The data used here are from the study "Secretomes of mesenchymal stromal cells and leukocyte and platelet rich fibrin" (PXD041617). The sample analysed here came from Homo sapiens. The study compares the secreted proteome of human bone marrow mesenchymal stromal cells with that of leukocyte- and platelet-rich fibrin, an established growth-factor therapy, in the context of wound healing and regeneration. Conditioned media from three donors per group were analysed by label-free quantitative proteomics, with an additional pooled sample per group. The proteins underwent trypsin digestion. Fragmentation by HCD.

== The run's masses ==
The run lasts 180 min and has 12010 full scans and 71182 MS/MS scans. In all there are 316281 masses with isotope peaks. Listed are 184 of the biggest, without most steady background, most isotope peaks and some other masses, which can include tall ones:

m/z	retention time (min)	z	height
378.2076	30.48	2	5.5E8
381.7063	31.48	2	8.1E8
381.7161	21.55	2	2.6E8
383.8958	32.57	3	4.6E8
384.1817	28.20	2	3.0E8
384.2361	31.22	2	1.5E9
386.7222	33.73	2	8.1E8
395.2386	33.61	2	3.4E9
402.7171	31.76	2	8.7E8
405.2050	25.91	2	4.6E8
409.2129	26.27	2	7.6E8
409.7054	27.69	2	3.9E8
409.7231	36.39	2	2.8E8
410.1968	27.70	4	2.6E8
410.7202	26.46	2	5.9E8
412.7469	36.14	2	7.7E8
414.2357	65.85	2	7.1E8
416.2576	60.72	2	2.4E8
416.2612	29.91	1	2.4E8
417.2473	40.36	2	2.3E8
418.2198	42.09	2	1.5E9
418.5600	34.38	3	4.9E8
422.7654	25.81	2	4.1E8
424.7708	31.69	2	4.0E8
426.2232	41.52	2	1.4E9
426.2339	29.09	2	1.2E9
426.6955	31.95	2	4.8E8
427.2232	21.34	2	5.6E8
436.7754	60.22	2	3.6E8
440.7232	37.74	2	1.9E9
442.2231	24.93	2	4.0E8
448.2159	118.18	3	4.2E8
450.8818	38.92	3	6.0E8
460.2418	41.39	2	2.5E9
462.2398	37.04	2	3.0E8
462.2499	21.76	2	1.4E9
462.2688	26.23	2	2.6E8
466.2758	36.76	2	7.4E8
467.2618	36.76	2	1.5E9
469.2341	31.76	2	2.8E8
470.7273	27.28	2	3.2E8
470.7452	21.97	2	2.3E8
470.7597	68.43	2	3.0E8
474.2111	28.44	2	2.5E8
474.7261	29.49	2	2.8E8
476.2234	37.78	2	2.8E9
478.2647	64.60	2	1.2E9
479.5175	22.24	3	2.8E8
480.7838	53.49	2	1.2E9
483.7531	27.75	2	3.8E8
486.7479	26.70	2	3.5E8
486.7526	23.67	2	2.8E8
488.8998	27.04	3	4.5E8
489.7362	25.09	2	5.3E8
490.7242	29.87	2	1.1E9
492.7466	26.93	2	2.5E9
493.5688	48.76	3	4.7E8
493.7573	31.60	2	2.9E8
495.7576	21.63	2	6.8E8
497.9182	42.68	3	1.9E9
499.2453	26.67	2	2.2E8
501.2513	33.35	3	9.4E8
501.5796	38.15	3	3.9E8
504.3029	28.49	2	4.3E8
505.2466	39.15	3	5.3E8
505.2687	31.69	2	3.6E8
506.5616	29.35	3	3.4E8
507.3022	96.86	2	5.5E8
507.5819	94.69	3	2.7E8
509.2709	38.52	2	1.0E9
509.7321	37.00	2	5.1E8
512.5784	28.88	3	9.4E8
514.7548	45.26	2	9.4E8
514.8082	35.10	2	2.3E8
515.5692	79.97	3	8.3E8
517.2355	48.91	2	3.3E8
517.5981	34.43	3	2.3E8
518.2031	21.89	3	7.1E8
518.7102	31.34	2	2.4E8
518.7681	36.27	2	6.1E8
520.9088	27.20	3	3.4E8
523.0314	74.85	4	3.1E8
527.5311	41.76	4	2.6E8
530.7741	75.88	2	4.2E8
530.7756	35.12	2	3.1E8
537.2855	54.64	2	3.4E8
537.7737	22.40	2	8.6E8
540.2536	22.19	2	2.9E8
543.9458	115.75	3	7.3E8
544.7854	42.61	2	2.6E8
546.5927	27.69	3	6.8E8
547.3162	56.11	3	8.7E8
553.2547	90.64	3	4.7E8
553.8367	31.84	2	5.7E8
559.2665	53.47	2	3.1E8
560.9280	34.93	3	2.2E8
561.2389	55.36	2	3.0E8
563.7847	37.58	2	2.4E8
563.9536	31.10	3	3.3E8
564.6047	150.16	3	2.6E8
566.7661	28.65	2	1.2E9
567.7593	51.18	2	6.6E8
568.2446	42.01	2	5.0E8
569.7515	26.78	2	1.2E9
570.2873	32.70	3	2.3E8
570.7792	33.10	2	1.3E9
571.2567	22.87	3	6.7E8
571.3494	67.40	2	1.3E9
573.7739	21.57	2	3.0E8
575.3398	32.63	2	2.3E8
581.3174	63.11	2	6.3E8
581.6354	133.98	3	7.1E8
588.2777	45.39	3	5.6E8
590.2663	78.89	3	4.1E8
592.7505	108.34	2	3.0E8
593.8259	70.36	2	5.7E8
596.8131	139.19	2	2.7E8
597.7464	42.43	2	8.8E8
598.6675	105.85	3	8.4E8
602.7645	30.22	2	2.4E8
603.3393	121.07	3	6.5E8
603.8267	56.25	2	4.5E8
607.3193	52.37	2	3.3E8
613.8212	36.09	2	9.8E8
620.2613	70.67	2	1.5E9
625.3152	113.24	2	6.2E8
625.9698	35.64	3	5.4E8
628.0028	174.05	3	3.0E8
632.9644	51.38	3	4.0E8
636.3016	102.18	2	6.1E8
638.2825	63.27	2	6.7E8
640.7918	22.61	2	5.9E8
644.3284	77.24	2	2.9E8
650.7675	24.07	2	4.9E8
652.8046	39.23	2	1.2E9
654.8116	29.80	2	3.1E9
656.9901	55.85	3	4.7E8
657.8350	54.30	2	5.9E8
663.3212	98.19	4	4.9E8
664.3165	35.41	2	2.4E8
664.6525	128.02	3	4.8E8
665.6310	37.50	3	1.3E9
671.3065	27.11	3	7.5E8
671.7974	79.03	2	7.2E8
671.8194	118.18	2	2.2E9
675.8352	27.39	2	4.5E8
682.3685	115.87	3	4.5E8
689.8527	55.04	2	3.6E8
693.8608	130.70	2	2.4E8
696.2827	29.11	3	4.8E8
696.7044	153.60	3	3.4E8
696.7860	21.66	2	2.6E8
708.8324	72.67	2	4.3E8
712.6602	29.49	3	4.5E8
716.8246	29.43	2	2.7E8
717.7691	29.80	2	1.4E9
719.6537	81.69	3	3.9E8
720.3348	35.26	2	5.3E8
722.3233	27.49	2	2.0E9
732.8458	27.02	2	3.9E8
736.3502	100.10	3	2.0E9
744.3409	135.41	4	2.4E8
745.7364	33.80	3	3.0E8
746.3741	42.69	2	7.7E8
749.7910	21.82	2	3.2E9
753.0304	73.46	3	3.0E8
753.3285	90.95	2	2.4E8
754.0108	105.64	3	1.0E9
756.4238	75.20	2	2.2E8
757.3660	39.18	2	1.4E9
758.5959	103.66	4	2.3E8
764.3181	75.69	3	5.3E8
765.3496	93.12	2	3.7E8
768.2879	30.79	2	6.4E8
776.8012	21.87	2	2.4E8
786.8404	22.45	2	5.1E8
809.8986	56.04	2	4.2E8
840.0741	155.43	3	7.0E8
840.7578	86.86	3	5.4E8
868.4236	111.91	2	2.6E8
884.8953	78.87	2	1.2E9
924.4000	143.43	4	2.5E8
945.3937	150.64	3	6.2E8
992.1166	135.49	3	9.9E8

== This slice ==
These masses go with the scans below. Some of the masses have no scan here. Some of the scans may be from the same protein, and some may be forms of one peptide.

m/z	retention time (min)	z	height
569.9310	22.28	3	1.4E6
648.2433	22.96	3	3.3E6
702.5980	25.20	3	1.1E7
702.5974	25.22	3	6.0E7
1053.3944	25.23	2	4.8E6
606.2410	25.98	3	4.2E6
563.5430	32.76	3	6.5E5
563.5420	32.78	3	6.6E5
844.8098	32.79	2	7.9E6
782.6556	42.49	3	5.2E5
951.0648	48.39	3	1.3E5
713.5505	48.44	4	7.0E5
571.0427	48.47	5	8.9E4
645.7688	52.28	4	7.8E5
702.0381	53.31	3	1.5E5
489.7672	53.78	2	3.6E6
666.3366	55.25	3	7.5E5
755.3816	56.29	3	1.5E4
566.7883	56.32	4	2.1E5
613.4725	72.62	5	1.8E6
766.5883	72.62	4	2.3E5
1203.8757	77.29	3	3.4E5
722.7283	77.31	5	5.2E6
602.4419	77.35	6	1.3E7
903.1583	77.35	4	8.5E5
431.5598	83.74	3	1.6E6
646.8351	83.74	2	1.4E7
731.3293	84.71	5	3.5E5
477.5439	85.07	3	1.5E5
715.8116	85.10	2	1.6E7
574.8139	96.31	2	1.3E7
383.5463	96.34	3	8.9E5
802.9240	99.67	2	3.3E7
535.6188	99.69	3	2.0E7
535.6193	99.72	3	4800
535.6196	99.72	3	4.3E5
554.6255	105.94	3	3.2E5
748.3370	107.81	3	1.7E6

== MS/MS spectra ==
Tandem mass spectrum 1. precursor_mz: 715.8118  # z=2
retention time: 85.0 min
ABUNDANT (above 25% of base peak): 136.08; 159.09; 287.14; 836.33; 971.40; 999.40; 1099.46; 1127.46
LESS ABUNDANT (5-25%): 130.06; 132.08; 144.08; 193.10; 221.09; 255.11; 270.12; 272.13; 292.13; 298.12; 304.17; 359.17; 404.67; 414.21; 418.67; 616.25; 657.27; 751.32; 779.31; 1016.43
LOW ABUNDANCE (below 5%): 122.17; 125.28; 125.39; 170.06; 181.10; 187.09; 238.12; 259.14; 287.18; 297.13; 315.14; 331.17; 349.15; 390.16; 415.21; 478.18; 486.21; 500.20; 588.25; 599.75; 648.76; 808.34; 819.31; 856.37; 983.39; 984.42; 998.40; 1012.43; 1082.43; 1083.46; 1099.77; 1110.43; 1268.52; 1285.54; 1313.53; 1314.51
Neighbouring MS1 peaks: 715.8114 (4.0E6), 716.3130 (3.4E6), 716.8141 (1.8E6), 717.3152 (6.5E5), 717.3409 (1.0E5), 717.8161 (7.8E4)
Top candidate: DRSPC[Carbamidomethyl]YGYQWV
Confidence: 0.99
Source protein: Alpha-2-macroglobulin (A2M, P01023)
Interpreted peaks: [(136.08, "immonium Y"), (159.09, "immonium W"), (193.10, "int YG-CO"), (221.09, "int YG"), (255.11, "b2-NH3"), (272.13, "b2"), (292.13, "int YQ"), (304.17, "y2"), (315.14, "int QW"), (331.17, "a3"), (349.15, "int GYQ"), (359.17, "b3"), (390.16, "b6++"), (414.21, "y3-H2O"), (418.67, "b7++"), (478.18, "int PC[Carbamidomethyl]YG"), (500.20, "b8++"), (616.25, "b5"), (648.76, "b10-NH3++"), (657.27, "b10++"), (751.32, "a6"), (779.31, "b6"), (808.34, "a7"), (819.31, "b7-NH3"), (836.33, "b7"), (971.40, "a8"), (999.40, "b8"), (1099.46, "a9"), (1110.43, "b9-NH3"), (1127.46, "b9"), (1285.54, "a10"), (1313.53, "b10")]

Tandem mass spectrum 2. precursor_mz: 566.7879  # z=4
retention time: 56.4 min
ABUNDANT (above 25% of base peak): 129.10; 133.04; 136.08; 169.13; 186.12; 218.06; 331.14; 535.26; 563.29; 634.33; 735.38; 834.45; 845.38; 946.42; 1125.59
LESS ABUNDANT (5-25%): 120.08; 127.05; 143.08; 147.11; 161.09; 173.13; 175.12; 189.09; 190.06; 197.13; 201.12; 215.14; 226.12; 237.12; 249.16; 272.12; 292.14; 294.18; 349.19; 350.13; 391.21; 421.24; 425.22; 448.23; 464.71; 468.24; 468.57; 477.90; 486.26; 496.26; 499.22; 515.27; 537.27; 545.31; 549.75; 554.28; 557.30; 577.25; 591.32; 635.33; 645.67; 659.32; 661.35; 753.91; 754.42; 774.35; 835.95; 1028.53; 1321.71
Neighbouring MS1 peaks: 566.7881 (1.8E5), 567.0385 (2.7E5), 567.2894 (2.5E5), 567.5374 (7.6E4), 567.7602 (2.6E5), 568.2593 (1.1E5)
Top candidate: C[Carbamidomethyl]GLYTYGKPVPGHVTVSIC[Carbamidomethyl]R
Confidence: 0.99
Source protein: Alpha-2-macroglobulin (A2M, P01023)
Interpreted peaks: [(133.04, "a1"), (136.08, "immonium Y"), (169.13, "int PV-CO"), (173.13, "int VT-CO"), (175.12, "y1"), (186.12, "int GK"), (190.06, "a2"), (197.13, "int PV"), (201.12, "int VT"), (218.06, "b2"), (292.14, "int PGH"), (294.18, "int PVP"), (331.14, "b3"), (349.19, "int YGK"), (391.21, "int VPGH"), (448.23, "y3"), (486.26, "y8++"), (535.26, "y4"), (554.28, "y10-H2O++"), (557.30, "y15+++"), (563.29, "y10++"), (577.25, "b5-H2O"), (634.33, "y5"), (661.35, "y12++"), (735.38, "y6"), (753.91, "y14++"), (834.45, "y7"), (1028.53, "y9"), (1125.59, "y10"), (1321.71, "y12")]

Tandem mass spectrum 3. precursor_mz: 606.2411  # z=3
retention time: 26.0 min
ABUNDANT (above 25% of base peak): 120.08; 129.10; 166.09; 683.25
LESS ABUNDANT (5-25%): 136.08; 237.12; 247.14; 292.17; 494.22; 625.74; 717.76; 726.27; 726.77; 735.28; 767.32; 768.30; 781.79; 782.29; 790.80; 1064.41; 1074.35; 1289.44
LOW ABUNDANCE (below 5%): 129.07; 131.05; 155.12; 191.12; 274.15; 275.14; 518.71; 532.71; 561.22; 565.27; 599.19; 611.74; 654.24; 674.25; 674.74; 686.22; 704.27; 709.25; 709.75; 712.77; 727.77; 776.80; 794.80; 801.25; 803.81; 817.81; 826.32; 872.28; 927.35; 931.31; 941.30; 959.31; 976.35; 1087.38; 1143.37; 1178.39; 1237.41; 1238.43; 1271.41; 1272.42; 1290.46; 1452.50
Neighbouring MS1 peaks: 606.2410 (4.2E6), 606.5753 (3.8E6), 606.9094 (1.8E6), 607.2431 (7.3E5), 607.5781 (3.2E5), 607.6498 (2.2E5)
Top candidate: KYSDASDC[Carbamidomethyl]HGEDSQAF
Confidence: 0.99
Source protein: Alpha-2-macroglobulin (A2M, P01023)
Interpreted peaks: [(120.08, "immonium F"), (136.08, "immonium Y"), (166.09, "y1"), (237.12, "y2"), (274.15, "b2-H2O"), (275.14, "b2-NH3"), (292.17, "b2"), (494.22, "b4"), (532.71, "b9++"), (561.22, "b10++"), (565.27, "b5"), (625.74, "b11++"), (674.25, "b12-H2O++"), (674.74, "b12-NH3++"), (683.25, "b12++"), (717.76, "b13-H2O++"), (726.77, "b13++"), (767.32, "b7"), (781.79, "b14-H2O++"), (782.29, "b14-H2O++ iso1"), (790.80, "b14++"), (817.81, "b15-NH3++"), (826.32, "b15++"), (927.35, "b8"), (1064.41, "b9")]

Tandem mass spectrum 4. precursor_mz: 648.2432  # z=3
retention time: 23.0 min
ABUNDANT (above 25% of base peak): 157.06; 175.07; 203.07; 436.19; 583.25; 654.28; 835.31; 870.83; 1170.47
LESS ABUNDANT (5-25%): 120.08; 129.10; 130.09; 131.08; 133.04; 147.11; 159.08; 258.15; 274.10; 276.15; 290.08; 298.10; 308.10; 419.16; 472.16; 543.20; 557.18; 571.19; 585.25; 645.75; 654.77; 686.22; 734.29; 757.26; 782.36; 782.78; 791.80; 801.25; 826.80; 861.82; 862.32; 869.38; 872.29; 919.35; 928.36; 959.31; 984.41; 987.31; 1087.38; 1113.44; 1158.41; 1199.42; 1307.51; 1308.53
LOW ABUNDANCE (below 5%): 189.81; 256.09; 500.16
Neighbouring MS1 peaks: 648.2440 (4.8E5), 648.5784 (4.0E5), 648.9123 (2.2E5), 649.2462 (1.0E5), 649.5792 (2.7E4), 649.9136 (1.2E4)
Top candidate: SDASDC[Carbamidomethyl]HGEDSQAFC[Carbamidomethyl]EK
Confidence: 0.99
Source protein: Alpha-2-macroglobulin (A2M, P01023)
Interpreted peaks: [(120.08, "immonium F"), (129.10, "y1-H2O"), (130.09, "y1-NH3"), (131.08, "int AS-CO"), (133.04, "immonium C(cam)"), (147.11, "y1"), (159.08, "int AS"), (175.07, "a2"), (203.07, "b2"), (256.09, "b3-H2O"), (258.15, "y2-H2O"), (274.10, "b3"), (276.15, "y2"), (290.08, "int C[Carbamidomethyl]E"), (298.10, "int C[Carbamidomethyl]H"), (419.16, "y3-NH3"), (436.19, "y3"), (500.16, "int SDC[Carbamidomethyl]H"), (583.25, "y4"), (645.75, "y11-NH3++"), (654.28, "y5"), (734.29, "y12++"), (782.36, "y6"), (782.78, "y13-H2O++"), (791.80, "y13++"), (826.80, "y14-NH3++"), (835.31, "y14++"), (861.82, "y15-H2O++"), (862.32, "y15-NH3++"), (869.38, "y7"), (870.83, "y15++"), (919.35, "y16-H2O++"), (928.36, "y16++"), (959.31, "b9"), (984.41, "y8"), (1113.44, "y9"), (1170.47, "y10"), (1307.51, "y11")]

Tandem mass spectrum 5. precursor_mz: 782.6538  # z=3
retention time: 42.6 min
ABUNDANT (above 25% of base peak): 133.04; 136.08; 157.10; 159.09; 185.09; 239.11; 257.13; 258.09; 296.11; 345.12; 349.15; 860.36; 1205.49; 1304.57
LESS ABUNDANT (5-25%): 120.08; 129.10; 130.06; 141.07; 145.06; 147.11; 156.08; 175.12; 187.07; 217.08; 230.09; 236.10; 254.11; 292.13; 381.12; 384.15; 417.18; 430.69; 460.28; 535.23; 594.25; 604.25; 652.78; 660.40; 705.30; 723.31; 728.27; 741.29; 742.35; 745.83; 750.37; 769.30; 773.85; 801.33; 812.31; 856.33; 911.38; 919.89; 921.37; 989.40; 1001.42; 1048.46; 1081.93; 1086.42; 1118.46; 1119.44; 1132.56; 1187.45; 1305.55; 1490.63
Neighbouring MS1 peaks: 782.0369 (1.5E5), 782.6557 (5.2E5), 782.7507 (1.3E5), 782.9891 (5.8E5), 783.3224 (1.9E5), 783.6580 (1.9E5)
Top candidate: SPC[Carbamidomethyl]YGYQWVSEEHEEAHHT
Confidence: 0.99
Source protein: Alpha-2-macroglobulin (A2M, P01023)
Interpreted peaks: [(133.04, "immonium C(cam)"), (136.08, "immonium Y"), (157.10, "a2"), (159.09, "immonium W"), (185.09, "b2"), (217.08, "int SE"), (230.09, "int PC[Carbamidomethyl]-CO"), (239.11, "y2-H2O"), (257.13, "y2"), (258.09, "int PC[Carbamidomethyl]"), (292.13, "int YQ"), (345.12, "b3"), (349.15, "int GYQ"), (381.12, "int C[Carbamidomethyl]YG"), (430.69, "y7++"), (594.25, "y5"), (652.78, "y11++"), (705.30, "y6-H2O"), (723.31, "y6"), (728.27, "b6"), (745.83, "y12++"), (769.30, "int PC[Carbamidomethyl]YGYQ"), (801.33, "y13-NH3++"), (856.33, "b7"), (860.36, "y7"), (911.38, "y15-NH3++"), (919.89, "y15++"), (989.40, "y8"), (1001.42, "y16++"), (1118.46, "y9"), (1187.45, "y10-H2O"), (1205.49, "y10"), (1304.57, "y11"), (1490.63, "y12")]

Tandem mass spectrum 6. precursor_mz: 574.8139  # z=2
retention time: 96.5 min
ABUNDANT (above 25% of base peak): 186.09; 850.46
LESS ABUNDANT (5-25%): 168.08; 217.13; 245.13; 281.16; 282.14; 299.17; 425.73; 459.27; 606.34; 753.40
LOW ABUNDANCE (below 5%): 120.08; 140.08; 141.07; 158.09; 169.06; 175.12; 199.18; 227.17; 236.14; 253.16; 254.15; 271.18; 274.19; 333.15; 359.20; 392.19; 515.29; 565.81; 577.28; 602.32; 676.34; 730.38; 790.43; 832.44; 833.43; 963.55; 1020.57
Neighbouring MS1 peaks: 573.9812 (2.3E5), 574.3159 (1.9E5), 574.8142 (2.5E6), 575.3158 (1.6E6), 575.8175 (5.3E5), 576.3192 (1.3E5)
Top candidate: QGIPFFGQVR
Confidence: 0.99
Source protein: Alpha-2-macroglobulin (A2M, P01023)
Interpreted peaks: [(120.08, "immonium F"), (158.09, "a2"), (168.08, "b2-H2O"), (169.06, "b2-NH3"), (175.12, "y1"), (186.09, "b2"), (217.13, "int PF-CO"), (245.13, "int PF"), (271.18, "a3"), (274.19, "y2"), (281.16, "b3-H2O"), (282.14, "b3-NH3"), (299.17, "b3"), (333.15, "int FGQ"), (425.73, "y7++"), (459.27, "y4"), (565.81, "parent-H2O++"), (577.28, "int PFFGQ"), (606.34, "y5"), (676.34, "int PFFGQV"), (753.40, "y6"), (833.43, "y7-NH3"), (850.46, "y7"), (963.55, "y8"), (1020.57, "y9")]

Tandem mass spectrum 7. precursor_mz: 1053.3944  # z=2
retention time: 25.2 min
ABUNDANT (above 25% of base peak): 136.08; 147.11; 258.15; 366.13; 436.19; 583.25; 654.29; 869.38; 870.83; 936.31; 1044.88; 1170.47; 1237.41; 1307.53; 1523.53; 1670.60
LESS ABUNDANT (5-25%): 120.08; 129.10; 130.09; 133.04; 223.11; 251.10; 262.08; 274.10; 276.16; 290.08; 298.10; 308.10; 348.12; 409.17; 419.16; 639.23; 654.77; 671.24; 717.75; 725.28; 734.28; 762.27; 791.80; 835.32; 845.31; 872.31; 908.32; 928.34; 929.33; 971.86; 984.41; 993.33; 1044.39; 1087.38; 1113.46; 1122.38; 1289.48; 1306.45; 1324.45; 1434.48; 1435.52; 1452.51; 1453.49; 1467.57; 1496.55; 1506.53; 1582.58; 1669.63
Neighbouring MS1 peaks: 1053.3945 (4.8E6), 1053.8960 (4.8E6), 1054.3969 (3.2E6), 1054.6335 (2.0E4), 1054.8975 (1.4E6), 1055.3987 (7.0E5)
Against scan 4, the neutral mass is about 163.07 Da heavier. Recurring here: scan 4's y9, y10, y11, y12++, y13++, y14++, y15++ and y16++. Moved by the same mass: that scan's b2 to 366.13 (b3 here), b9 to 1122.38 (b10 here).
Top candidate: YSDASDC[Carbamidomethyl]HGEDSQAFC[Carbamidomethyl]EK
Confidence: 0.99
Source protein: Alpha-2-macroglobulin (A2M, P01023)
Interpreted peaks: [(120.08, "immonium F"), (129.10, "y1-H2O"), (130.09, "y1-NH3"), (133.04, "immonium C(cam)"), (136.08, "immonium Y"), (147.11, "y1"), (223.11, "a2"), (251.10, "b2"), (258.15, "y2-H2O"), (262.08, "int C[Carbamidomethyl]E-CO"), (274.10, "int SDA"), (276.16, "y2"), (290.08, "int C[Carbamidomethyl]E"), (298.10, "int C[Carbamidomethyl]H"), (308.10, "int FC[Carbamidomethyl]"), (348.12, "b3-H2O"), (366.13, "b3"), (419.16, "b4-H2O"), (436.19, "y3"), (583.25, "y4"), (639.23, "b6"), (654.29, "y5"), (717.75, "b13-H2O++"), (725.28, "y12-H2O++"), (734.28, "y12++"), (762.27, "b14++"), (791.80, "y13++"), (835.32, "y14++"), (869.38, "y7"), (870.83, "y15++"), (908.32, "a8"), (928.34, "y16++"), (936.31, "b8"), (971.86, "y17++"), (984.41, "y8"), (993.33, "b9"), (1044.39, "parent-H2O++"), (1044.88, "parent-NH3++"), (1113.46, "y9"), (1122.38, "b10"), (1170.47, "y10"), (1237.41, "b11"), (1307.53, "y11"), (1324.45, "b12"), (1434.48, "b13-H2O"), (1452.51, "b13"), (1467.57, "y12"), (1523.53, "b14"), (1582.58, "y13"), (1669.63, "y14"), (1670.60, "b15")]

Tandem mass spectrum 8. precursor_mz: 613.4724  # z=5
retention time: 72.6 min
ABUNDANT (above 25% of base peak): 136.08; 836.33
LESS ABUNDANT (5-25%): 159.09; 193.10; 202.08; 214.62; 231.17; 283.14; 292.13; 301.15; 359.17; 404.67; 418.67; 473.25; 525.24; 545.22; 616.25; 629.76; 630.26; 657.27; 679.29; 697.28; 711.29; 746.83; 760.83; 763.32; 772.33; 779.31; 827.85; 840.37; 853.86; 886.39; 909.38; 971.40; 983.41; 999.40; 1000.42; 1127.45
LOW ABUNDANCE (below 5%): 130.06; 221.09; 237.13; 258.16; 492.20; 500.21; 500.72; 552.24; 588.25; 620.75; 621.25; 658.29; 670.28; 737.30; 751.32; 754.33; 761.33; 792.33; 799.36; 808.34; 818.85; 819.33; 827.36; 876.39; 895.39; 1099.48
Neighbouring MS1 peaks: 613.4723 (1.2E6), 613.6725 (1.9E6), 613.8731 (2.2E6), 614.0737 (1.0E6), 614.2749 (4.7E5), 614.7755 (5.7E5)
Compared with scan 1, this peptide measures about 1632.72 Da heavier. Shared peaks include that scan's b3, b5, b6, b7, b7++, b8, b9 and b10++.
Top candidate: DRSPC[Carbamidomethyl]YGYQWVSEEHEEAHHTAYLV
Confidence: 0.90
Source protein: Alpha-2-macroglobulin (A2M, P01023)
Interpreted peaks: [(136.08, "immonium Y"), (159.09, "immonium W"), (193.10, "int YG-CO"), (221.09, "int YG"), (231.17, "y2"), (292.13, "int YQ"), (359.17, "b3"), (418.67, "b7++"), (588.25, "a5"), (616.25, "b5"), (657.27, "b10++"), (751.32, "a6"), (779.31, "b6"), (808.34, "a7"), (836.33, "b7"), (971.40, "a8"), (999.40, "b8"), (1127.45, "b9")]

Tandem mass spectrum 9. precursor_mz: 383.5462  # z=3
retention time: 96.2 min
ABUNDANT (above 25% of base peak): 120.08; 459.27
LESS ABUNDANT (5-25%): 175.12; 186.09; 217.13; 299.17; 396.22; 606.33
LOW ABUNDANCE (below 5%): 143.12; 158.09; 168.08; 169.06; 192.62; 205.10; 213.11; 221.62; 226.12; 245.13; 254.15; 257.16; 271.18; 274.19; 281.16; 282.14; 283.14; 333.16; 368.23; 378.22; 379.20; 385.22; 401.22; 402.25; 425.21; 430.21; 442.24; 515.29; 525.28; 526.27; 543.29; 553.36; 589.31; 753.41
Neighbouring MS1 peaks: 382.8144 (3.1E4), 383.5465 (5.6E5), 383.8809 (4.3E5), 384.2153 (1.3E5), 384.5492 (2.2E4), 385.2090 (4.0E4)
Same neutral mass as scan 6, at another charge and at about the same time. Recurring here: scan 6's b2, b3, y1, y2, y4, y5 and y6.
Top candidate: QGIPFFGQVR
Confidence: 0.99
Source protein: Alpha-2-macroglobulin (A2M, P01023)
Interpreted peaks: [(120.08, "immonium F"), (158.09, "a2"), (168.08, "b2-H2O"), (169.06, "b2-NH3"), (175.12, "y1"), (186.09, "b2"), (205.10, "int FG"), (217.13, "int PF-CO"), (221.62, "y4-NH3++"), (245.13, "int PF"), (257.16, "y2-NH3"), (271.18, "a3"), (274.19, "y2"), (281.16, "b3-H2O"), (282.14, "b3-NH3"), (299.17, "b3"), (333.16, "int FGQ"), (368.23, "a4"), (378.22, "b4-H2O"), (379.20, "b4-NH3"), (385.22, "y3-NH3"), (396.22, "b4"), (402.25, "y3"), (442.24, "y4-NH3"), (459.27, "y4"), (515.29, "a5"), (525.28, "b5-H2O"), (526.27, "b5-NH3"), (543.29, "b5"), (589.31, "y5-NH3"), (606.33, "y5"), (753.41, "y6")]

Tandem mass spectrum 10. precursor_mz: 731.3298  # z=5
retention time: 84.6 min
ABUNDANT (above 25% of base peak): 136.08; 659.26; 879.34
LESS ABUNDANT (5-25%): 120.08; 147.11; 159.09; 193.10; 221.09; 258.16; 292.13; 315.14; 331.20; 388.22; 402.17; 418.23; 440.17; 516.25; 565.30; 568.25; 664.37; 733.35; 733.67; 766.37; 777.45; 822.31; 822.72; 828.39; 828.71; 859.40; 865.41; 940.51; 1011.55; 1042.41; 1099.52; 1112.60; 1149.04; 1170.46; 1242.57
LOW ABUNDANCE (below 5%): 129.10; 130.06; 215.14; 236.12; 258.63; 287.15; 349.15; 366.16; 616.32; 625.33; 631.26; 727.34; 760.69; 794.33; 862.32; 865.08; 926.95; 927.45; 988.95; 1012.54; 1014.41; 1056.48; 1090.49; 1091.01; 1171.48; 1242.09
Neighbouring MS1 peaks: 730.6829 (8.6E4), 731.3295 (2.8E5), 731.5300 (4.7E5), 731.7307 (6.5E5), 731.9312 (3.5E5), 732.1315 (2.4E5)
Top candidate: [Carbamyl]-DRSPC[Carbamidomethyl]YGYQWVSEEHEEAHHTAYLVFSPSK
Confidence: 0.90
Source protein: Alpha-2-macroglobulin (A2M, P01023)
Interpreted peaks: [(120.08, "immonium F"), (129.10, "y1-H2O"), (136.08, "immonium Y"), (147.11, "y1"), (159.09, "immonium W"), (193.10, "int YG-CO"), (221.09, "int YG"), (287.15, "a2"), (292.13, "int YQ"), (315.14, "b2"), (331.20, "y3"), (349.15, "int GYQ"), (402.17, "b3"), (418.23, "y4"), (440.17, "b7++"), (565.30, "y5"), (616.32, "y11-H2O++"), (625.33, "y11++"), (631.26, "a5"), (659.26, "b5"), (664.37, "y6"), (733.35, "y19+++"), (766.37, "y20+++"), (777.45, "y7"), (822.31, "b6"), (828.39, "y21+++"), (862.32, "b7-NH3"), (879.34, "b7"), (926.95, "y16++"), (927.45, "y16++ iso1"), (940.51, "y8"), (1011.55, "y9"), (1014.41, "a8"), (1042.41, "b8"), (1090.49, "y19-H2O++"), (1091.01, "y19-NH3++"), (1099.52, "y19++"), (1112.60, "y10"), (1149.04, "y20++"), (1170.46, "b9"), (1242.09, "y21++")]

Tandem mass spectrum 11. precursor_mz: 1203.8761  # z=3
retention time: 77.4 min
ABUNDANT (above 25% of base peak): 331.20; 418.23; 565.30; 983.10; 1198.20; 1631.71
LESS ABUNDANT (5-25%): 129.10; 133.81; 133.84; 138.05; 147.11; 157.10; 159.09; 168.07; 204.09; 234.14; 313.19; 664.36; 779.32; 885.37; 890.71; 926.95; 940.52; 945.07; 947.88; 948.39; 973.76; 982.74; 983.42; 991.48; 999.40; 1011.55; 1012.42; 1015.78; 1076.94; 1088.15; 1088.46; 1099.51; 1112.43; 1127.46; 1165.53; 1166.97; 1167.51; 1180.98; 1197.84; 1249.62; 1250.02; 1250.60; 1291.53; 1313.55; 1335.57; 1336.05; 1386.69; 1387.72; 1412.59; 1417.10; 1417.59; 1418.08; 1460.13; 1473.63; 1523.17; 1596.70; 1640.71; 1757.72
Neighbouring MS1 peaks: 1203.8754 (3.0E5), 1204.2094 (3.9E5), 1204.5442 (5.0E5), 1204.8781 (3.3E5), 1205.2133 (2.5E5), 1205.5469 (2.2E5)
Relative to scan 10, this peptide measures about 43.01 Da lighter. Shared peaks include scan 10's y3, y4, y5, y6, y8, y9, y16++ and y19++. Moved by the same mass: that scan's b6 to 779.32, b8 to 999.40, b9 to 1127.46.
Top candidate: DRSPC[Carbamidomethyl]YGYQWVSEEHEEAHHTAYLVFSPSK
Confidence: 0.99
Source protein: Alpha-2-macroglobulin (A2M, P01023)
Interpreted peaks: [(129.10, "y1-H2O"), (147.11, "y1"), (157.10, "y3-H2O++"), (159.09, "immonium W"), (234.14, "y2"), (313.19, "y3-H2O"), (331.20, "y3"), (418.23, "y4"), (565.30, "y5"), (664.36, "y6"), (779.32, "b6"), (926.95, "y16++"), (940.52, "y8"), (947.88, "b15++"), (991.48, "y17++"), (999.40, "b8"), (1011.55, "y9"), (1012.42, "b16++"), (1076.94, "b17++"), (1099.51, "y19++"), (1127.46, "b9"), (1165.53, "y29+++"), (1180.98, "b19++"), (1198.20, "parent-NH3+++"), (1291.53, "b21-NH3++"), (1313.55, "b10"), (1335.57, "b22++"), (1386.69, "y12"), (1412.59, "b11"), (1417.10, "b23++"), (1417.59, "b23++ iso1"), (1473.63, "b24++"), (1523.17, "b25++"), (1596.70, "b26++"), (1631.71, "b27-NH3++"), (1757.72, "b14")]

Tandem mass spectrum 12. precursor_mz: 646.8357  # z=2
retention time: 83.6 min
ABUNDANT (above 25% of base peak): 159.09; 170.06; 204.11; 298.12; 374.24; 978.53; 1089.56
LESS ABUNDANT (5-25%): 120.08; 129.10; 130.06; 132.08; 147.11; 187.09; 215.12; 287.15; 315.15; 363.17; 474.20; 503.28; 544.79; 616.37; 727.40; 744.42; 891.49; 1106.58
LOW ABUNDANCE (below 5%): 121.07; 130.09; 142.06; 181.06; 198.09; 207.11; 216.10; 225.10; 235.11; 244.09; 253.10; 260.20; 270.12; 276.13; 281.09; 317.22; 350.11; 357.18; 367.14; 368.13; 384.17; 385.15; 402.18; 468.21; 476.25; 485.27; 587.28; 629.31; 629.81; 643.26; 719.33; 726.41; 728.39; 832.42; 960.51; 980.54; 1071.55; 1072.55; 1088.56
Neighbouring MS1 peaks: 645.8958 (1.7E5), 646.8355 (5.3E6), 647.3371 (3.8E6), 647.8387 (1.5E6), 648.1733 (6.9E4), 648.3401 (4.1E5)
Top candidate: WQSFQLEGGLK
Confidence: 0.99
Source protein: Alpha-2-macroglobulin (A2M, P01023)
Interpreted peaks: [(120.08, "immonium F"), (129.10, "y1-H2O"), (130.09, "y1-NH3"), (147.11, "y1"), (159.09, "immonium W"), (198.09, "int QS-H2O"), (207.11, "int SF-CO"), (216.10, "int QS"), (235.11, "int SF"), (244.09, "int EGG"), (260.20, "y2"), (276.13, "int FQ"), (287.15, "a2"), (298.12, "b2-NH3"), (315.15, "b2"), (317.22, "y3"), (357.18, "int LEGG"), (363.17, "int QSF"), (374.24, "y4"), (384.17, "b3-H2O"), (385.15, "b3-NH3"), (402.18, "b3"), (476.25, "int SFQL"), (485.27, "y5-H2O"), (503.28, "y5"), (544.79, "y10-H2O++"), (616.37, "y6"), (726.41, "y7-H2O"), (727.40, "y7-NH3"), (744.42, "y7"), (891.49, "y8"), (960.51, "y9-H2O"), (978.53, "y9"), (1088.56, "y10-H2O"), (1089.56, "y10-NH3"), (1106.58, "y10")]

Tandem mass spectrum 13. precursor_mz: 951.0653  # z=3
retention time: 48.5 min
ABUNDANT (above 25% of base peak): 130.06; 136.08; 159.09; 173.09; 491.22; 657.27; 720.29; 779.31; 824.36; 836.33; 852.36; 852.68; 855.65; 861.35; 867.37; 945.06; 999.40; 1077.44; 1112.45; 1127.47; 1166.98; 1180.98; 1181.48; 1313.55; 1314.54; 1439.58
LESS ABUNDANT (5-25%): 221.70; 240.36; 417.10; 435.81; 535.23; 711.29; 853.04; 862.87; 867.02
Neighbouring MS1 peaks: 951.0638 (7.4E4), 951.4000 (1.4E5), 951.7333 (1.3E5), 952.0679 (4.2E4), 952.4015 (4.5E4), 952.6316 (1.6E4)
Against scan 8, the neutral mass is about 212.15 Da lighter. The peaks in common include that scan's b6, b7, b8, b9 and b10++.
Top candidate: DRSPC[Carbamidomethyl]YGYQWVSEEHEEAHHTAY
Confidence: 0.90
Source protein: Alpha-2-macroglobulin (A2M, P01023)
Interpreted peaks: [(136.08, "immonium Y"), (159.09, "immonium W"), (173.09, "int TA"), (491.22, "y4"), (657.27, "b10++"), (711.29, "y12-H2O++"), (720.29, "y12++"), (779.31, "b6"), (836.33, "b7"), (862.87, "y14++"), (945.06, "parent-H2O+++"), (999.40, "b8"), (1112.45, "b18++"), (1127.47, "b9"), (1180.98, "b19++"), (1181.48, "b19++ iso1"), (1313.55, "b10"), (1439.58, "y12")]

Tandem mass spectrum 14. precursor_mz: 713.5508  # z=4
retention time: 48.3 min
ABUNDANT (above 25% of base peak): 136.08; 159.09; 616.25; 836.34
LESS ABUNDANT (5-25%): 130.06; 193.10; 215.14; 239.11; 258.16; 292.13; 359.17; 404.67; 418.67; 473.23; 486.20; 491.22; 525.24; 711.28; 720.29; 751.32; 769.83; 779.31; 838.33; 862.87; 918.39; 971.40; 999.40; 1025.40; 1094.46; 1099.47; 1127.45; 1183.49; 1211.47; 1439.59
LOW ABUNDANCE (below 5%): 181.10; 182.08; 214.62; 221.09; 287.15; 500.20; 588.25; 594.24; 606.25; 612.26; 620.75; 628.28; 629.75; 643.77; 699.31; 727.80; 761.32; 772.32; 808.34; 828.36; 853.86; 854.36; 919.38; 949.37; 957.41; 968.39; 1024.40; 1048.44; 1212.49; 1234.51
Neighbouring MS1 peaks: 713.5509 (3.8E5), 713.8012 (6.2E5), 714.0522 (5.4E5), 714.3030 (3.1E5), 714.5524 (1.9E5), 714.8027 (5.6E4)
Same neutral mass as scan 13, at another charge and at about the same time. Recurring here: scan 13's b6, b7, b8, b9, y4, y12, y12++ and y14++.
Top candidate: DRSPC[Carbamidomethyl]YGYQWVSEEHEEAHHTAY
Confidence: 0.99
Source protein: Alpha-2-macroglobulin (A2M, P01023)
Interpreted peaks: [(136.08, "immonium Y"), (159.09, "immonium W"), (182.08, "y1"), (193.10, "int YG-CO"), (221.09, "int YG"), (239.11, "int HT"), (292.13, "int YQ"), (359.17, "b3"), (418.67, "b7++"), (491.22, "y4"), (500.20, "b8++"), (588.25, "a5"), (612.26, "y10++"), (616.25, "b5"), (628.28, "y5"), (699.31, "y6"), (711.28, "y12-H2O++"), (720.29, "y12++"), (751.32, "a6"), (769.83, "y13++"), (779.31, "b6"), (808.34, "a7"), (828.36, "y7"), (836.34, "b7"), (853.86, "y14-H2O++"), (854.36, "y14-H2O++ iso1"), (862.87, "y14++"), (918.39, "y15-NH3++"), (957.41, "y8"), (971.40, "a8"), (999.40, "b8"), (1094.46, "y9"), (1099.47, "a9"), (1127.45, "b9"), (1439.59, "y12")]

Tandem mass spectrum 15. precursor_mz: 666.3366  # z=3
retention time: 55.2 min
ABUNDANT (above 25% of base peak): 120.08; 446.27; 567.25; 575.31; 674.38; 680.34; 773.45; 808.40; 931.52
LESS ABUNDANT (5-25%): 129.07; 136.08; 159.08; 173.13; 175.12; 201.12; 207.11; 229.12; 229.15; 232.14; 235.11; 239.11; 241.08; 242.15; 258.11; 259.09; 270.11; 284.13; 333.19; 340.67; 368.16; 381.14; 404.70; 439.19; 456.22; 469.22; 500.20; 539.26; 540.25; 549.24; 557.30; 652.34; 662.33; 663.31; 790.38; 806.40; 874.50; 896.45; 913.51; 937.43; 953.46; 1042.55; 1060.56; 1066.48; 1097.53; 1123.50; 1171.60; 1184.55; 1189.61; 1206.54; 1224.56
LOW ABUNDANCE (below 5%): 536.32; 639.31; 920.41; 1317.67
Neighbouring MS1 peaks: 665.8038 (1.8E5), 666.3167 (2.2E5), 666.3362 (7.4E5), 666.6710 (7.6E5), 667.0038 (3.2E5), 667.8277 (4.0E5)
Top candidate: HTEAQIQEEGTVVELTGR
Confidence: 0.99
Source protein: Alpha-2-macroglobulin (A2M, P01023)
Interpreted peaks: [(159.08, "int GT"), (173.13, "int TV-CO"), (175.12, "y1"), (201.12, "int TV"), (229.12, "int VE"), (232.14, "y2"), (239.11, "b2"), (241.08, "int EE-H2O"), (242.15, "int QI"), (258.11, "int QE"), (259.09, "int EE"), (284.13, "b5++"), (333.19, "y3"), (340.67, "b6++"), (368.16, "b3"), (404.70, "b7++"), (439.19, "b4"), (446.27, "y4"), (469.22, "b8++"), (539.26, "a5"), (549.24, "b5-H2O"), (557.30, "y5-H2O"), (567.25, "b5"), (575.31, "y5"), (652.34, "a6"), (662.33, "b6-H2O"), (663.31, "b6-NH3"), (674.38, "y6"), (680.34, "b6"), (773.45, "y7"), (790.38, "b7-H2O"), (808.40, "b7"), (874.50, "y8"), (913.51, "y9-H2O"), (920.41, "b8-NH3"), (931.52, "y9"), (937.43, "b8"), (1042.55, "y10-H2O"), (1060.56, "y10"), (1066.48, "b9"), (1123.50, "b10"), (1171.60, "y11-H2O"), (1189.61, "y11"), (1206.54, "b11-H2O"), (1224.56, "b11"), (1317.67, "y12")]

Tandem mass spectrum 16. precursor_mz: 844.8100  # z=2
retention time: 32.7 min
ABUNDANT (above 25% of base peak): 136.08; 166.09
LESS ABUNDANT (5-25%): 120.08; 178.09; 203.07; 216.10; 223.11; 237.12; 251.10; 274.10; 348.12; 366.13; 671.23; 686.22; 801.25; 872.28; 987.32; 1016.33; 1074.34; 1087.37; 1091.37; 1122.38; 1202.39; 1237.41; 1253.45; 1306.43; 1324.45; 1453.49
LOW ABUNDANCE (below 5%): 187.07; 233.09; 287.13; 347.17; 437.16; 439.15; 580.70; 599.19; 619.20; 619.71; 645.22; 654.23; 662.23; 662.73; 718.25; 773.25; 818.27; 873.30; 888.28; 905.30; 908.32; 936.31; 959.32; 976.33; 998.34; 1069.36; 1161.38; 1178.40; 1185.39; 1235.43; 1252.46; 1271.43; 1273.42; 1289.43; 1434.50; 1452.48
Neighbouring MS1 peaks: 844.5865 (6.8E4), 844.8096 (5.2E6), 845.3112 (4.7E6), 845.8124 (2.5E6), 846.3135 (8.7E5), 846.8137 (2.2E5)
Compared with scan 3, the neutral mass is about 128.10 Da lighter. Recurring here: scan 3's y1 and y2. Moved by the same mass, divided by the ion's charge: that scan's b4 to 366.13 (b3 here), b5 to 437.16 (b4 here), b9 to 936.31 (b8 here), b12++ to 619.20 (b11++ here), b13++ to 662.73 (b12++ here).
Top candidate: YSDASDC[Carbamidomethyl]HGEDSQAF
Confidence: 0.99
Source protein: Alpha-2-macroglobulin (A2M, P01023)
Interpreted peaks: [(120.08, "immonium F"), (136.08, "immonium Y"), (166.09, "y1"), (187.07, "int DA"), (203.07, "int SD"), (216.10, "int SQ"), (223.11, "a2"), (233.09, "b2-H2O"), (237.12, "y2"), (251.10, "b2"), (274.10, "int SDA"), (287.13, "int SQA"), (347.17, "y3-H2O"), (348.12, "b3-H2O"), (366.13, "b3"), (437.16, "b4"), (619.20, "b11++"), (662.73, "b12++"), (718.25, "b13-NH3++"), (908.32, "a8"), (936.31, "b8"), (1122.38, "b10"), (1235.43, "y11-NH3"), (1237.41, "b11"), (1252.46, "y11"), (1306.43, "b12-H2O"), (1324.45, "b12"), (1434.50, "b13-H2O"), (1452.48, "b13"), (1453.49, "b13 iso1")]

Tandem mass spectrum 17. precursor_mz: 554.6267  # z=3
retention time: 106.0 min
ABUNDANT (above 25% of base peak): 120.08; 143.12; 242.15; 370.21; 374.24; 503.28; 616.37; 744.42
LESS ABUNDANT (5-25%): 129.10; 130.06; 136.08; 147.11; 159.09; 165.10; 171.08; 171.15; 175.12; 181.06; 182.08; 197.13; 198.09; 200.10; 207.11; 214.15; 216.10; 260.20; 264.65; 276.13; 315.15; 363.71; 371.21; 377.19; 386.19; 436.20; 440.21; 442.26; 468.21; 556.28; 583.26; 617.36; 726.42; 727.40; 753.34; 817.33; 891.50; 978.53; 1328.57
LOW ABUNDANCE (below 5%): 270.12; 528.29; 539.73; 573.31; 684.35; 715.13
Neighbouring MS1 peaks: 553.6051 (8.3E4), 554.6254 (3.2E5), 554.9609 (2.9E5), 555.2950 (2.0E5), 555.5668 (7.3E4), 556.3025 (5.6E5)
Compared with scan 12, this peptide measures about 369.20 Da heavier. Recurring here: scan 12's y1, y2, y4, y5, y6, y7, y8 and y9. Shifted by that mass: that scan's b2 to 684.35 (b5 here).
Top candidate: [Carbamidomethyl]-IAQWQSFQLEGGLK
Confidence: 0.75
Source protein: Alpha-2-macroglobulin (A2M, P01023), if the peptide is right
Interpreted peaks: [(120.08, "immonium F"), (129.10, "y1-H2O"), (143.12, "a1"), (147.11, "y1"), (159.09, "immonium W"), (198.09, "int QS-H2O"), (200.10, "int AQ"), (214.15, "a2"), (216.10, "int QS"), (242.15, "b2"), (260.20, "y2"), (276.13, "int FQ"), (315.15, "int QW"), (363.71, "y7-H2O++"), (370.21, "b3"), (374.24, "y4"), (503.28, "y5"), (528.29, "a4"), (556.28, "b4"), (616.37, "y6"), (684.35, "b5"), (726.42, "y7-H2O"), (727.40, "y7-NH3"), (744.42, "y7"), (891.50, "y8"), (978.53, "y9")]

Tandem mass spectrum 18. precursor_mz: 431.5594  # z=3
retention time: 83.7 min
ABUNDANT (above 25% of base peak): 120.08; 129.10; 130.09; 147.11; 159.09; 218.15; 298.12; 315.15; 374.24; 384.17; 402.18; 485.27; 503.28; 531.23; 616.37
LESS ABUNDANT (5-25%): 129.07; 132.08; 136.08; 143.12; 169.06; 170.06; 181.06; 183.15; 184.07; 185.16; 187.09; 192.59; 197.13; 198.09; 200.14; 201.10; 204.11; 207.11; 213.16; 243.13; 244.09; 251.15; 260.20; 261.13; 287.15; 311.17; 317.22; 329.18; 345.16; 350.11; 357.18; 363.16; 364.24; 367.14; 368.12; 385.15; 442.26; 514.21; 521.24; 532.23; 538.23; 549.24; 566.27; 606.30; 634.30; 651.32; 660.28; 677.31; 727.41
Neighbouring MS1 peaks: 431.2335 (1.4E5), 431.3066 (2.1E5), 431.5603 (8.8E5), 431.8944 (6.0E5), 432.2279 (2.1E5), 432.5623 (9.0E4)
Same neutral mass as scan 12, in a different charge state and at about the same time. The peaks in common include that scan's b2, b3, y1, y2, y3, y4, y5 and y6.
Top candidate: WQSFQLEGGLK
Confidence: 0.99
Source protein: Alpha-2-macroglobulin (A2M, P01023)
Interpreted peaks: [(120.08, "immonium F"), (129.10, "y1-H2O"), (130.09, "y1-NH3"), (147.11, "y1"), (159.09, "immonium W"), (243.13, "int LE"), (244.09, "int EGG"), (260.20, "y2"), (287.15, "a2"), (298.12, "b2-NH3"), (315.15, "b2"), (317.22, "y3"), (345.16, "int QSF-H2O"), (357.18, "int LEGG"), (363.16, "int QSF"), (374.24, "y4"), (384.17, "b3-H2O"), (385.15, "b3-NH3"), (402.18, "b3"), (485.27, "y5-H2O"), (503.28, "y5"), (531.23, "b4-H2O"), (549.24, "b4"), (616.37, "y6"), (660.28, "b5-NH3"), (677.31, "b5"), (727.41, "y7-NH3")]

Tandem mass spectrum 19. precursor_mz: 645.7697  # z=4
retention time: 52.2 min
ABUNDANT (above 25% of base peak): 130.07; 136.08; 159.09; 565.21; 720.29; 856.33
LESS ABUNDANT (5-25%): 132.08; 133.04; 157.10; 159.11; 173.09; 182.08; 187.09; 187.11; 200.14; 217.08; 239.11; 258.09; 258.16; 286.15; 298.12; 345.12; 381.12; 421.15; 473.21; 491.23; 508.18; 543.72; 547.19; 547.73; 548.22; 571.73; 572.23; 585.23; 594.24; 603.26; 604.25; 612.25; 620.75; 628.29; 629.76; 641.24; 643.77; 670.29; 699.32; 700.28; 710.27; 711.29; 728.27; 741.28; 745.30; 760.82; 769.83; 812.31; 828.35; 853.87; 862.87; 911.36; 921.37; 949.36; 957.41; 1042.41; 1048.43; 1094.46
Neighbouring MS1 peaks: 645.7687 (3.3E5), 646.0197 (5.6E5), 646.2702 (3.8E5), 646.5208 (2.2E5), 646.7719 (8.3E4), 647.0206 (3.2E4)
Relative to scan 5, the neutral mass is about 234.11 Da heavier. The peaks in common include scan 5's b3, b6 and b7. Shifted by that mass, divided by the ion's charge: that scan's y2 to 491.23 (y4 here), y6 to 957.41 (y8 here), y7 to 1094.46 (y9 here), y7++ to 547.73 (y9++ here), y11++ to 769.83 (y13++ here).
Top candidate: SPC[Carbamidomethyl]YGYQWVSEEHEEAHHTAY
Confidence: 0.99
Source protein: Alpha-2-macroglobulin (A2M, P01023)
Interpreted peaks: [(133.04, "immonium C(cam)"), (136.08, "immonium Y"), (157.10, "a2"), (159.09, "immonium W"), (173.09, "int TA"), (182.08, "y1"), (187.11, "int VS"), (217.08, "int SE"), (239.11, "int HT"), (258.09, "int PC[Carbamidomethyl]"), (258.16, "int WV-CO"), (286.15, "int WV"), (345.12, "b3"), (381.12, "int C[Carbamidomethyl]YG"), (421.15, "int PC[Carbamidomethyl]Y"), (473.21, "y4-H2O"), (491.23, "y4"), (508.18, "b4"), (547.19, "b5-H2O"), (547.73, "y9++"), (565.21, "b5"), (603.26, "y10-H2O++"), (612.25, "y10++"), (628.29, "y5"), (699.32, "y6"), (700.28, "a6"), (710.27, "b6-H2O"), (711.29, "y12-H2O++"), (720.29, "y12++"), (728.27, "b6"), (760.82, "y13-H2O++"), (769.83, "y13++"), (853.87, "y14-H2O++"), (856.33, "b7"), (862.87, "y14++"), (957.41, "y8"), (1042.41, "b8"), (1094.46, "y9")]

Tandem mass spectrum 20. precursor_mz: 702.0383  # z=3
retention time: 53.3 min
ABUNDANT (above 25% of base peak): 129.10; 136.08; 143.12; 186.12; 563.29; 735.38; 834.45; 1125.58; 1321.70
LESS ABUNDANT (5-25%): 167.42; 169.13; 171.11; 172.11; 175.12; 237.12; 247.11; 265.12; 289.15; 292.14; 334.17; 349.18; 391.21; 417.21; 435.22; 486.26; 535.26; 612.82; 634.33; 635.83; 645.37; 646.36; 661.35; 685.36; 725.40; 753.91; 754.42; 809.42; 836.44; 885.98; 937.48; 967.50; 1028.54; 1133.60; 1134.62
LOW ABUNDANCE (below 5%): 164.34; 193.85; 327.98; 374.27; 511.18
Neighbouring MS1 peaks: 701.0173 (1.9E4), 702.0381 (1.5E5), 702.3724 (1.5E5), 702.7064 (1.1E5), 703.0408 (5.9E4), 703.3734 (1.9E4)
Against scan 2, the neutral mass is about 160.03 Da lighter. The peaks in common include scan 2's y7, y8++, y9, y10, y10++, y12, y12++ and y14++. Shifted by that mass: scan 2's b3 to 171.11 (b2 here).
Top candidate: GLYTYGKPVPGHVTVSIC[Carbamidomethyl]R
Confidence: 0.99
Source protein: Alpha-2-macroglobulin (A2M, P01023)
Interpreted peaks: [(136.08, "immonium Y"), (143.12, "a2"), (171.11, "b2"), (175.12, "y1"), (186.12, "int GK"), (237.12, "int YT-CO"), (247.11, "int YT-H2O"), (265.12, "int YT"), (292.14, "int PGH"), (334.17, "b3"), (349.18, "int YGK"), (391.21, "int VPGH"), (417.21, "b4-H2O"), (435.22, "b4"), (486.26, "y8++"), (535.26, "y4"), (563.29, "y10++"), (612.82, "y11++"), (634.33, "y5"), (635.83, "b12++"), (661.35, "y12++"), (685.36, "b13++"), (725.40, "y13++"), (735.38, "y6"), (753.91, "y14++"), (754.42, "y14++ iso1"), (834.45, "y7"), (885.98, "y16++"), (967.50, "y17++"), (1028.54, "y9"), (1125.58, "y10"), (1133.60, "b11"), (1321.70, "y12")]

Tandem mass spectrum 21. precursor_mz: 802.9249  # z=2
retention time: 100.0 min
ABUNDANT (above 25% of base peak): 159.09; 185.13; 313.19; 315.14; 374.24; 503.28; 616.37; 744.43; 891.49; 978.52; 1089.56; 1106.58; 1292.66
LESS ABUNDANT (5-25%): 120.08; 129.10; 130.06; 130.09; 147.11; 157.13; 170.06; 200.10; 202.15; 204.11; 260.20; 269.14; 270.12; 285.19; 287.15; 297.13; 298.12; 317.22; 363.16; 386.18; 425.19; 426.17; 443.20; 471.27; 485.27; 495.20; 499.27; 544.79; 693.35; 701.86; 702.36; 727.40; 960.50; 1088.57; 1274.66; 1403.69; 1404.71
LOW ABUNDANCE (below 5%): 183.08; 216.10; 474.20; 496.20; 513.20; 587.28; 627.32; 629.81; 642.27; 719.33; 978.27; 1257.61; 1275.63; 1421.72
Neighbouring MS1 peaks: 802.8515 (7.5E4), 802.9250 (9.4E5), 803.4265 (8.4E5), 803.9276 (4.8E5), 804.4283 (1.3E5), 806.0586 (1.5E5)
Relative to scan 12, this peptide measures about 312.18 Da heavier. Recurring here: that scan's y3, y4, y5, y6, y7, y8, y9 and y10. Shifted by that mass: that scan's b2 to 627.32 (b5 here).
Top candidate: IAQWQSFQLEGGLK
Confidence: 0.99
Source protein: Alpha-2-macroglobulin (A2M, P01023)
Interpreted peaks: [(120.08, "immonium F"), (129.10, "y1-H2O"), (130.09, "y1-NH3"), (147.11, "y1"), (157.13, "a2"), (159.09, "immonium W"), (185.13, "b2"), (200.10, "int AQ"), (216.10, "int QS"), (260.20, "y2"), (285.19, "a3"), (287.15, "int QW-CO"), (313.19, "b3"), (315.14, "int QW"), (317.22, "y3"), (363.16, "int QSF"), (374.24, "y4"), (386.18, "int AQW"), (443.20, "int QWQ"), (471.27, "a4"), (485.27, "y5-H2O"), (499.27, "b4"), (503.28, "y5"), (544.79, "y10-H2O++"), (616.37, "y6"), (627.32, "b5"), (701.86, "y12-H2O++"), (702.36, "y12-H2O++ iso1"), (727.40, "y7-NH3"), (744.43, "y7"), (891.49, "y8"), (978.52, "y9"), (1088.57, "y10-H2O"), (1089.56, "y10-NH3"), (1106.58, "y10"), (1274.66, "y11-H2O"), (1275.63, "y11-NH3"), (1292.66, "y11"), (1403.69, "y12-NH3")]

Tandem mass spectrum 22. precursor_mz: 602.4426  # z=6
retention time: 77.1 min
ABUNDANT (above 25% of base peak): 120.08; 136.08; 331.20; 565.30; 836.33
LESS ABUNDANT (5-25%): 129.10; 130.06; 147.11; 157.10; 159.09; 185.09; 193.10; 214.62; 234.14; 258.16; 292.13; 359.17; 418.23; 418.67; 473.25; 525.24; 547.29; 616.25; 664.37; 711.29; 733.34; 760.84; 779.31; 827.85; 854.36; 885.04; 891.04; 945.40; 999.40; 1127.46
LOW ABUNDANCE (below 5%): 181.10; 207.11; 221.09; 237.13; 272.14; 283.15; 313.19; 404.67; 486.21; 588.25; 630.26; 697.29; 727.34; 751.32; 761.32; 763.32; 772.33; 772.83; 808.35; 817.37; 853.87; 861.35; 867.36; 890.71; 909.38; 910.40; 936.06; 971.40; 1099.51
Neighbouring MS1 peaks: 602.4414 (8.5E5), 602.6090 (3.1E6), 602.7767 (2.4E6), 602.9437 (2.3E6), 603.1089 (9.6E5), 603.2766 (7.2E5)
The same neutral mass as scan 11, in a different charge state and at about the same time. Recurring here: that scan's b9, y1, y2, y3, y4, y5, y6 and y19++.
Top candidate: DRSPC[Carbamidomethyl]YGYQWVSEEHEEAHHTAYLVFSPSK
Confidence: 0.99
Source protein: Alpha-2-macroglobulin (A2M, P01023)
Interpreted peaks: [(120.08, "immonium F"), (129.10, "y1-H2O"), (136.08, "immonium Y"), (147.11, "y1"), (157.10, "y3-H2O++"), (159.09, "immonium W"), (185.09, "int SP"), (193.10, "int YG-CO"), (221.09, "int YG"), (234.14, "y2"), (272.14, "b2"), (283.15, "y5++"), (292.13, "int YQ"), (313.19, "y3-H2O"), (331.20, "y3"), (359.17, "b3"), (418.23, "y4"), (418.67, "b7++"), (547.29, "y5-H2O"), (565.30, "y5"), (588.25, "a5"), (616.25, "b5"), (664.37, "y6"), (733.34, "y19+++"), (751.32, "a6"), (779.31, "b6"), (836.33, "b7"), (890.71, "b22+++"), (891.04, "b22+++ iso1"), (971.40, "a8"), (999.40, "b8"), (1099.51, "y19++"), (1127.46, "b9")]

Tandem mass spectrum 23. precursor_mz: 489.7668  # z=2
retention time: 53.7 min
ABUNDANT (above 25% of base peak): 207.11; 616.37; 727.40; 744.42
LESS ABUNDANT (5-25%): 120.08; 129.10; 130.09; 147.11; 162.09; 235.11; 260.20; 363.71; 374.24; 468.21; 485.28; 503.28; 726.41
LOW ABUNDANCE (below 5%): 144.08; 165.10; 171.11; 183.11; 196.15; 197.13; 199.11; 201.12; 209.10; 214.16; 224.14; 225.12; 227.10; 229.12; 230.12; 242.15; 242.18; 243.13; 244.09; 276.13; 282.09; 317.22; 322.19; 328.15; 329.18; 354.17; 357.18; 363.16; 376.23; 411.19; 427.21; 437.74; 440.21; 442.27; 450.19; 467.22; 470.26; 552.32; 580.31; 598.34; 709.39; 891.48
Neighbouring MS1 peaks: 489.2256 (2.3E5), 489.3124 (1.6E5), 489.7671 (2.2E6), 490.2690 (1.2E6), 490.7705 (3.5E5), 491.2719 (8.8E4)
Relative to scan 18, this peptide measures about 314.14 Da lighter. Shared peaks include that scan's y1, y2, y3, y4, y5 and y6. Moved by the same mass: scan 18's b4 to 235.11 (b2 here), b5 to 363.16 (b3 here).
Top candidate: SFQLEGGLK
Confidence: 0.99
Source protein: Alpha-2-macroglobulin (A2M, P01023)
Interpreted peaks: [(120.08, "immonium F"), (129.10, "y1-H2O"), (130.09, "y1-NH3"), (147.11, "y1"), (171.11, "int GL"), (207.11, "a2"), (214.16, "int QL-CO"), (225.12, "int LE-H2O"), (235.11, "b2"), (242.15, "int QL"), (242.18, "y2-H2O"), (243.13, "int LE"), (244.09, "int EGG"), (260.20, "y2"), (276.13, "int FQ"), (317.22, "y3"), (357.18, "int LEGG"), (363.16, "b3"), (363.71, "y7-H2O++"), (374.24, "y4"), (437.74, "y8-NH3++"), (503.28, "y5"), (616.37, "y6"), (726.41, "y7-H2O"), (727.40, "y7-NH3"), (744.42, "y7"), (891.48, "y8")]

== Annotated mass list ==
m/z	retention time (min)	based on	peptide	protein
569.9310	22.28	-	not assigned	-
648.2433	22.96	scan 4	SDASDC[Carbamidomethyl]HGEDSQAFC[Carbamidomethyl]EK	A2M
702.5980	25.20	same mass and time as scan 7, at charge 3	YSDASDC[Carbamidomethyl]HGEDSQAFC[Carbamidomethyl]EK	A2M
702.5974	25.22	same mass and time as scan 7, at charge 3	YSDASDC[Carbamidomethyl]HGEDSQAFC[Carbamidomethyl]EK	A2M
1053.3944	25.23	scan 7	YSDASDC[Carbamidomethyl]HGEDSQAFC[Carbamidomethyl]EK	A2M
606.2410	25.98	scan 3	KYSDASDC[Carbamidomethyl]HGEDSQAF	A2M
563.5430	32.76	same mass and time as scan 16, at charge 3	YSDASDC[Carbamidomethyl]HGEDSQAF	A2M
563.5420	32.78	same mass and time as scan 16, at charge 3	YSDASDC[Carbamidomethyl]HGEDSQAF	A2M
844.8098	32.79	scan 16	YSDASDC[Carbamidomethyl]HGEDSQAF	A2M
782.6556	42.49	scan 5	SPC[Carbamidomethyl]YGYQWVSEEHEEAHHT	A2M
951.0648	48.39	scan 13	DRSPC[Carbamidomethyl]YGYQWVSEEHEEAHHTAY	A2M
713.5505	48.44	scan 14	DRSPC[Carbamidomethyl]YGYQWVSEEHEEAHHTAY	A2M
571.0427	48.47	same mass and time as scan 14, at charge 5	DRSPC[Carbamidomethyl]YGYQWVSEEHEEAHHTAY	A2M
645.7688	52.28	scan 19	SPC[Carbamidomethyl]YGYQWVSEEHEEAHHTAY	A2M
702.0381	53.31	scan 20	GLYTYGKPVPGHVTVSIC[Carbamidomethyl]R	A2M
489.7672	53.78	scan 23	SFQLEGGLK	A2M
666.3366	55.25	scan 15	HTEAQIQEEGTVVELTGR	A2M
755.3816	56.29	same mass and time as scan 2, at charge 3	C[Carbamidomethyl]GLYTYGKPVPGHVTVSIC[Carbamidomethyl]R	A2M
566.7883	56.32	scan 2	C[Carbamidomethyl]GLYTYGKPVPGHVTVSIC[Carbamidomethyl]R	A2M
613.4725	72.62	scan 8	DRSPC[Carbamidomethyl]YGYQWVSEEHEEAHHTAYLV	A2M
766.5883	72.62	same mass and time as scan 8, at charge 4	DRSPC[Carbamidomethyl]YGYQWVSEEHEEAHHTAYLV	A2M
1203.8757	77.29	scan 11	DRSPC[Carbamidomethyl]YGYQWVSEEHEEAHHTAYLVFSPSK	A2M
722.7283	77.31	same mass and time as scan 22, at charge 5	DRSPC[Carbamidomethyl]YGYQWVSEEHEEAHHTAYLVFSPSK	A2M
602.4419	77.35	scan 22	DRSPC[Carbamidomethyl]YGYQWVSEEHEEAHHTAYLVFSPSK	A2M
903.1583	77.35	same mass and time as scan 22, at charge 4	DRSPC[Carbamidomethyl]YGYQWVSEEHEEAHHTAYLVFSPSK	A2M
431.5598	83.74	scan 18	WQSFQLEGGLK	A2M
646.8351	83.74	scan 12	WQSFQLEGGLK	A2M
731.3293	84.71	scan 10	[Carbamyl]-DRSPC[Carbamidomethyl]YGYQWVSEEHEEAHHTAYLVFSPSK	A2M
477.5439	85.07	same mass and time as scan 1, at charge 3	DRSPC[Carbamidomethyl]YGYQWV	A2M
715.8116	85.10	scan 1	DRSPC[Carbamidomethyl]YGYQWV	A2M
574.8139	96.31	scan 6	QGIPFFGQVR	A2M
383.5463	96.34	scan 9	QGIPFFGQVR	A2M
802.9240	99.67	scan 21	IAQWQSFQLEGGLK	A2M
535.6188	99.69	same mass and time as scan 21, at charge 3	IAQWQSFQLEGGLK	A2M
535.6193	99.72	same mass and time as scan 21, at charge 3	IAQWQSFQLEGGLK	A2M
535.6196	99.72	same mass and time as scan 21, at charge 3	IAQWQSFQLEGGLK	A2M
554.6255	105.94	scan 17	[Carbamidomethyl]-IAQWQSFQLEGGLK (uncertain)	A2M, if the peptide is right
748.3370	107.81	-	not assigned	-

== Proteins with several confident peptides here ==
- Scans 1, 2, 3, 4, 5, 6, 7, 8, 9, 10, 11, 12, 13, 14, 15, 16, 18, 19, 20, 21, 22 and 23: 17 peptides of Alpha-2-macroglobulin (A2M, P01023). These scans cover residues 175-188, 251-289, 321-338, 361-370 and 427-456 of its 1474 residues. Scan 17 may belong here too.